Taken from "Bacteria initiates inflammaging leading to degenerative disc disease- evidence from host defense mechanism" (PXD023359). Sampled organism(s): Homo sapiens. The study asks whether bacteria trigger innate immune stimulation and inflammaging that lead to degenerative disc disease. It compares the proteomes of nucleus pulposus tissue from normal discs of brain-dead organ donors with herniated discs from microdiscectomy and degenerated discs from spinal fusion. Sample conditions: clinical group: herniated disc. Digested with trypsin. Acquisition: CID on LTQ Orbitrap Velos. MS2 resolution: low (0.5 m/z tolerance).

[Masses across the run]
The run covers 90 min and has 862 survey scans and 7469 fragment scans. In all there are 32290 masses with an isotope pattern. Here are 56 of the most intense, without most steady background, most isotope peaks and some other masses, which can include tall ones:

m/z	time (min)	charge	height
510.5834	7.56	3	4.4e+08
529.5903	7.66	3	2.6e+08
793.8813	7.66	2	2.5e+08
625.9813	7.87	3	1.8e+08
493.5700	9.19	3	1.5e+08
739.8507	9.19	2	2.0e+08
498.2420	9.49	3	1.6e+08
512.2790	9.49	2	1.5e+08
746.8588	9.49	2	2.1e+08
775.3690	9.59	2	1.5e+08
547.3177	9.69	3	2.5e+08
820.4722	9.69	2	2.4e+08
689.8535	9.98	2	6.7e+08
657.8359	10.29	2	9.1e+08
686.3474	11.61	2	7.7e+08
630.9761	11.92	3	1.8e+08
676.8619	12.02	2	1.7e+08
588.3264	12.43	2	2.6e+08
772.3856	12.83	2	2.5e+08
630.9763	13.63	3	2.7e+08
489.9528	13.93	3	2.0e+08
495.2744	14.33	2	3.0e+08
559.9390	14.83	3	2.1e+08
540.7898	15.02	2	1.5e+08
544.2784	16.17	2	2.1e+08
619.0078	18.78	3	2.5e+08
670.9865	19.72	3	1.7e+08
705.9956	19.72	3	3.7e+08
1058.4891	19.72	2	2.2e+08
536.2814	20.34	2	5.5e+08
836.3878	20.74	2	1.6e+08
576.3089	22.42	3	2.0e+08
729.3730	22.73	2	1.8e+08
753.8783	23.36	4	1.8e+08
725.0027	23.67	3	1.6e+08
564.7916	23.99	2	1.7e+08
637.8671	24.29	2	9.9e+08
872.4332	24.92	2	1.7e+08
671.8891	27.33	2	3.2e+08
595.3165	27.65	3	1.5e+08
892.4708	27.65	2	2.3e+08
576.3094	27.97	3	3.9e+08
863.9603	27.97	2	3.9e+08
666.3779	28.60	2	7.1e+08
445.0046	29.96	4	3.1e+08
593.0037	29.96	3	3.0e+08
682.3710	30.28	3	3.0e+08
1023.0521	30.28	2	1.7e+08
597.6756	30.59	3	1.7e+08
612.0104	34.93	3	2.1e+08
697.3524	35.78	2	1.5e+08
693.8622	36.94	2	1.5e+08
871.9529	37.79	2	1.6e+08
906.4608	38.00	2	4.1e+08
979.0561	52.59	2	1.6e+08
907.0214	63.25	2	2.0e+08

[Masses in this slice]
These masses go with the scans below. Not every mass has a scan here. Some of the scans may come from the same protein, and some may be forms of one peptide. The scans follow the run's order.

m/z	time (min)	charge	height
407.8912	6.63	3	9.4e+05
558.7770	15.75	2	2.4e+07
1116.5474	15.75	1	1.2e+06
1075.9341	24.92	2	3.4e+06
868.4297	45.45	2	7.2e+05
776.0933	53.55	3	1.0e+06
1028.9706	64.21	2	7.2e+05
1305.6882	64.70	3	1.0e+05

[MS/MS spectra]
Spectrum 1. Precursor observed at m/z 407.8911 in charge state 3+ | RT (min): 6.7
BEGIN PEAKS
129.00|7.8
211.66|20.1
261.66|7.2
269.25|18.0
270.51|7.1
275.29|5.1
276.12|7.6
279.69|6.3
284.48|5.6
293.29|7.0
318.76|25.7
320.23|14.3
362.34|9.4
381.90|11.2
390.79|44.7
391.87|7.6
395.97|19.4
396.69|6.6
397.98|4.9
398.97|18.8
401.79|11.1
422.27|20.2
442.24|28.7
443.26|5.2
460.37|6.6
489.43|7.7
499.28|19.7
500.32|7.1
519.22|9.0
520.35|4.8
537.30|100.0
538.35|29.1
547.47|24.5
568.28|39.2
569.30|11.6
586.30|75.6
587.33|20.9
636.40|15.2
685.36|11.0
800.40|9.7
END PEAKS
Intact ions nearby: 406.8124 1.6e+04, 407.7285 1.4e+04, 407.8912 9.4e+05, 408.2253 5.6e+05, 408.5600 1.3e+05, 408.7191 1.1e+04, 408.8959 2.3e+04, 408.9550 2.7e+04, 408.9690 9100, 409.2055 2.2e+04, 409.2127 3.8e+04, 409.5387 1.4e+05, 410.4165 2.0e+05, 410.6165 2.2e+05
Match: [Carbamidomethyl]-RLDGSVDFKK (prob. 75%); else RLD[Carbamidomethyl]GSVDFKK (prob. 10%)
The peaks do not settle the modification site.
Marked peaks (top candidate): y3++ 211.66; y4++ 269.25; y2 275.29; y5++ 318.76; y6++ 362.34; y7-H2O++ 381.90; y7++ 390.79; y3 422.27; b3 442.24; b3 iso1 443.26; b4 499.28; b4 iso1 500.32; y4-H2O 519.22; y4 537.30; b5-H2O 568.28; b5-H2O iso1 569.30; b5 586.30; b5 iso1 587.33; y5 636.40; b6 685.36; b7 800.40

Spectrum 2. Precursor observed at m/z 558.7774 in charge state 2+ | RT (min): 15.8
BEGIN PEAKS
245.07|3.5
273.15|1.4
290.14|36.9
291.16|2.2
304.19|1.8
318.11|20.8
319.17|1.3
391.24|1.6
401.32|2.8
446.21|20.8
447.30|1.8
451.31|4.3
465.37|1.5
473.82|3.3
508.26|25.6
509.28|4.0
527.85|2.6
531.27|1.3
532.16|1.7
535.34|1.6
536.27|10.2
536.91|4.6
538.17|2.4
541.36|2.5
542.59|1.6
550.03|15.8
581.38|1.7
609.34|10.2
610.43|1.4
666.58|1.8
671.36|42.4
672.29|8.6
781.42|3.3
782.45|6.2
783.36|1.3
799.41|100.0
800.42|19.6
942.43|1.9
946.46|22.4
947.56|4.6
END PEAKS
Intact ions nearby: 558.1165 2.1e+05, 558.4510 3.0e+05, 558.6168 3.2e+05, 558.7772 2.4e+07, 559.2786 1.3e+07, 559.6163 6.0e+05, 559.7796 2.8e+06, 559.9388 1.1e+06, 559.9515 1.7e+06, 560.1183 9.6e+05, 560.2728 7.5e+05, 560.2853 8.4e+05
Match: GLFFSNFER (prob. 99%)
Marked peaks: a3 290.14; y2 304.19; b3 318.11; y3 451.31; y7++ 473.82; parent-H2O++ 550.03; y6-H2O 781.42; y6-NH3 782.45; y6-NH3 iso1 783.36; y6 799.41; y6 iso1 800.42; y7 946.46; y7 iso1 947.56

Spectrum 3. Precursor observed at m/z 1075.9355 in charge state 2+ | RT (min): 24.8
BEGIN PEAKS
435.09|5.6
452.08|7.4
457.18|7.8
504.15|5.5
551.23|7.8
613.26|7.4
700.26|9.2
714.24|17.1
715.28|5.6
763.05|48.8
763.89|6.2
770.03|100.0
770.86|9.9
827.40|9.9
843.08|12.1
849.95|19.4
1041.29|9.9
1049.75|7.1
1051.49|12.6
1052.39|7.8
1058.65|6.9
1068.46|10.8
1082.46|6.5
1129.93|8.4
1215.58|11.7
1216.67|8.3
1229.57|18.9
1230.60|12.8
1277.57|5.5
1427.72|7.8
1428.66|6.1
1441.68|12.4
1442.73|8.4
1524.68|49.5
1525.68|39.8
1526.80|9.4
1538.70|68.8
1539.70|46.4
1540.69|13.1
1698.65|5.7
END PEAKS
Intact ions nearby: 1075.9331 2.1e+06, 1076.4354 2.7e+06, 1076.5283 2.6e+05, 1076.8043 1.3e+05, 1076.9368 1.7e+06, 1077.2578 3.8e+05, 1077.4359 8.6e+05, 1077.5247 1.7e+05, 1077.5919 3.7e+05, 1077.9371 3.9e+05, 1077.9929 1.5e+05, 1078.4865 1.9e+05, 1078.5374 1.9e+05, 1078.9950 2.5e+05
Match: EC[Carbamidomethyl]YC[Carbamidomethyl]PPDFPSALYC[Propionamide]DSR (prob. 70%); else another sequence or form (prob. 30%)
Marked peaks: b3-H2O 435.09; y4 551.23; b4 613.26; y5 714.24; y5 iso1 715.28; y13++ 770.03; y6 827.40; y14++ 849.95; b8-H2O 1051.49; y9 1082.46; y10 1229.57; y10 iso1 1230.60; y12 1441.68; y12 iso1 1442.73; y13 1538.70; y13 iso1 1539.70; y14 1698.65

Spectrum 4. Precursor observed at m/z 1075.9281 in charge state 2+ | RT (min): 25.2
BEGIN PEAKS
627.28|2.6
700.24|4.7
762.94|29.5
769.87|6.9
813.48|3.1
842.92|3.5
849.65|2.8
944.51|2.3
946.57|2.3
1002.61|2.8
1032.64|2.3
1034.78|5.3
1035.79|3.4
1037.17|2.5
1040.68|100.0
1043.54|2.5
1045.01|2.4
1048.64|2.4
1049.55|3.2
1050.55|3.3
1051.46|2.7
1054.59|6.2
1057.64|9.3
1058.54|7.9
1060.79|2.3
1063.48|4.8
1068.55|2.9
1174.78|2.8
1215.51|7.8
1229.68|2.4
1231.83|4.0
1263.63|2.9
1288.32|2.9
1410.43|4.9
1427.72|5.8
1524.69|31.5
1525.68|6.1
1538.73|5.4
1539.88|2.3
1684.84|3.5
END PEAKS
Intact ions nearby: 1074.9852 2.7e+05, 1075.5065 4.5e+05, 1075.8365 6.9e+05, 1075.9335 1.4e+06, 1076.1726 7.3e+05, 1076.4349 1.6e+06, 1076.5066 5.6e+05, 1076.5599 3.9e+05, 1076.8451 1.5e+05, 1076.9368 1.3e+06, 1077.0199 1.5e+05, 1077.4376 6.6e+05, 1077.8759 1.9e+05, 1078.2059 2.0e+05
Match: E[Methyl]C[Carbamidomethyl]YC[Carbamidomethyl]PPDFPSALYC[Carbamidomethyl]DSR (prob. 40%); else another sequence or form (prob. 60%)
Marked peaks: b4 627.28; y5 700.24; y13++ 762.94; y6 813.48; y14++ 842.92; y9-H2O 1050.55; y9 1068.55; y10 1215.51; y12 1427.72; y13 1524.69; y13 iso1 1525.68; y14 1684.84

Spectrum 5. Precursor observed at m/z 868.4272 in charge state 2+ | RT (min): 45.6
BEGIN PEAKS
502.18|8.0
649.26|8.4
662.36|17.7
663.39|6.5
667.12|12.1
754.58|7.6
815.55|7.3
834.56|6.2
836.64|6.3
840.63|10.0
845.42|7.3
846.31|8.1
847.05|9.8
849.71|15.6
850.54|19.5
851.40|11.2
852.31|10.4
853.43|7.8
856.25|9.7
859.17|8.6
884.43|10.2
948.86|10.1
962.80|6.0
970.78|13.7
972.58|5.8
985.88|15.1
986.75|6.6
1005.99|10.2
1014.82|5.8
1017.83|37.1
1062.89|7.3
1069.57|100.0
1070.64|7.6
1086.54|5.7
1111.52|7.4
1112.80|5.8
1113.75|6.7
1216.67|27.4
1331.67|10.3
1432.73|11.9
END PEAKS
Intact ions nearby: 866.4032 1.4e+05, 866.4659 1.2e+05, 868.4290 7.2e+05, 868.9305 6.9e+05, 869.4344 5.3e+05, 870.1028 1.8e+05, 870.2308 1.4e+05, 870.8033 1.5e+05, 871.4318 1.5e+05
Match: FGVTDFPSC[Propionamide]YLLFR (prob. 35%); else another sequence or form (prob. 65%)
Marked peaks: b5-H2O 502.18; b6-H2O 649.26; y7 972.58; y8 1069.57; y8 iso1 1070.64; y9 1216.67; y10 1331.67; y11 1432.73

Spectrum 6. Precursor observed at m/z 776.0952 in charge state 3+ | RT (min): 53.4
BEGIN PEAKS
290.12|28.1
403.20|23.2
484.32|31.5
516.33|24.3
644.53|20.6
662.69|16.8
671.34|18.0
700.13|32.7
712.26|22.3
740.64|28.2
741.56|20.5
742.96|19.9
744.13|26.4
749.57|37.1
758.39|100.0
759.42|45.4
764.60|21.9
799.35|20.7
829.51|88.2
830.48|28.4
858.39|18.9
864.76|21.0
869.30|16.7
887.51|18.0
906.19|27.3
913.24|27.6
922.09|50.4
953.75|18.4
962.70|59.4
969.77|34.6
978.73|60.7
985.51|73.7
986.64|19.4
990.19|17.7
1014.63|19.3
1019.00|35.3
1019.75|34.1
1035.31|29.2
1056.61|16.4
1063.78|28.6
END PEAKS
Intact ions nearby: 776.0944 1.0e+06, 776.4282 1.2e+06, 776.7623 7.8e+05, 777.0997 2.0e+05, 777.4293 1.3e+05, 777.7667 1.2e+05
Match: GTVLLDLQETSLAGVANQLLDR (prob. 99%)
Marked peaks: y2 290.12; y3 403.20; b5 484.32; y4 516.33; b13++ 671.34; b14++ 700.13; b7 712.26; y14++ 744.13; b15++ 749.57; y6 758.39; y6 iso1 759.42; y7 829.51; y7 iso1 830.48; y16++ 864.76; b18++ 906.19; y17++ 922.09; b19++ 962.70; y18++ 978.73; y9 985.51; y9 iso1 986.64; b20++ 1019.00; y19++ 1035.31; y10 1056.61

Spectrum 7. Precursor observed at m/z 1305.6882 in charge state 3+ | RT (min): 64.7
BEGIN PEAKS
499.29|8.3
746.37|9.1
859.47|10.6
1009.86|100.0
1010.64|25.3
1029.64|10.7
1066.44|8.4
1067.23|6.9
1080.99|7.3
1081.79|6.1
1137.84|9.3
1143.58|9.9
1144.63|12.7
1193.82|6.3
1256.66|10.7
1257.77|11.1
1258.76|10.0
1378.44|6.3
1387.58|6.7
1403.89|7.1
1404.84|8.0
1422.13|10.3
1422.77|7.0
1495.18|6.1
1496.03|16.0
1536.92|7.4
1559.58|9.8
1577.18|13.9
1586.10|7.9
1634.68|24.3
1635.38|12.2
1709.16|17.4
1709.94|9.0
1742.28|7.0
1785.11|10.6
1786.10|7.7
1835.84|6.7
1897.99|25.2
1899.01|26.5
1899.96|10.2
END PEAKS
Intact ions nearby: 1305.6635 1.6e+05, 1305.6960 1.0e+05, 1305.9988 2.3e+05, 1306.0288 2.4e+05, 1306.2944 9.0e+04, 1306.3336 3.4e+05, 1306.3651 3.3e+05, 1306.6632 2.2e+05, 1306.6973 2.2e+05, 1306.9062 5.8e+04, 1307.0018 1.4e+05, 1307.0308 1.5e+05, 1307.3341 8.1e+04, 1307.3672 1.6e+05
Match: no confident match

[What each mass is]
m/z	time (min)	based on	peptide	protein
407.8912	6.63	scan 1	[Carbamidomethyl]-RLDGSVDFKK (site uncertain)	FGG
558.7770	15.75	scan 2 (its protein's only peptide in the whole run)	GLFFSNFER	EPB42 (rests on one peptide)
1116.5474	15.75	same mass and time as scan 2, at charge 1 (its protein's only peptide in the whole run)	GLFFSNFER	EPB42 (rests on one peptide)
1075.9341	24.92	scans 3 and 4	EC[Carbamidomethyl]YC[Carbamidomethyl]PPDFPSALYC[Propionamide]DSR (uncertain)	PRELP, if the peptide is right
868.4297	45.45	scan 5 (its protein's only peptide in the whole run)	FGVTDFPSC[Propionamide]YLLFR (only a guess)	QSOX1, if the peptide is right (rests on one peptide)
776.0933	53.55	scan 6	GTVLLDLQETSLAGVANQLLDR	SLC4A1
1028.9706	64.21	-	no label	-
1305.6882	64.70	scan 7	no label	-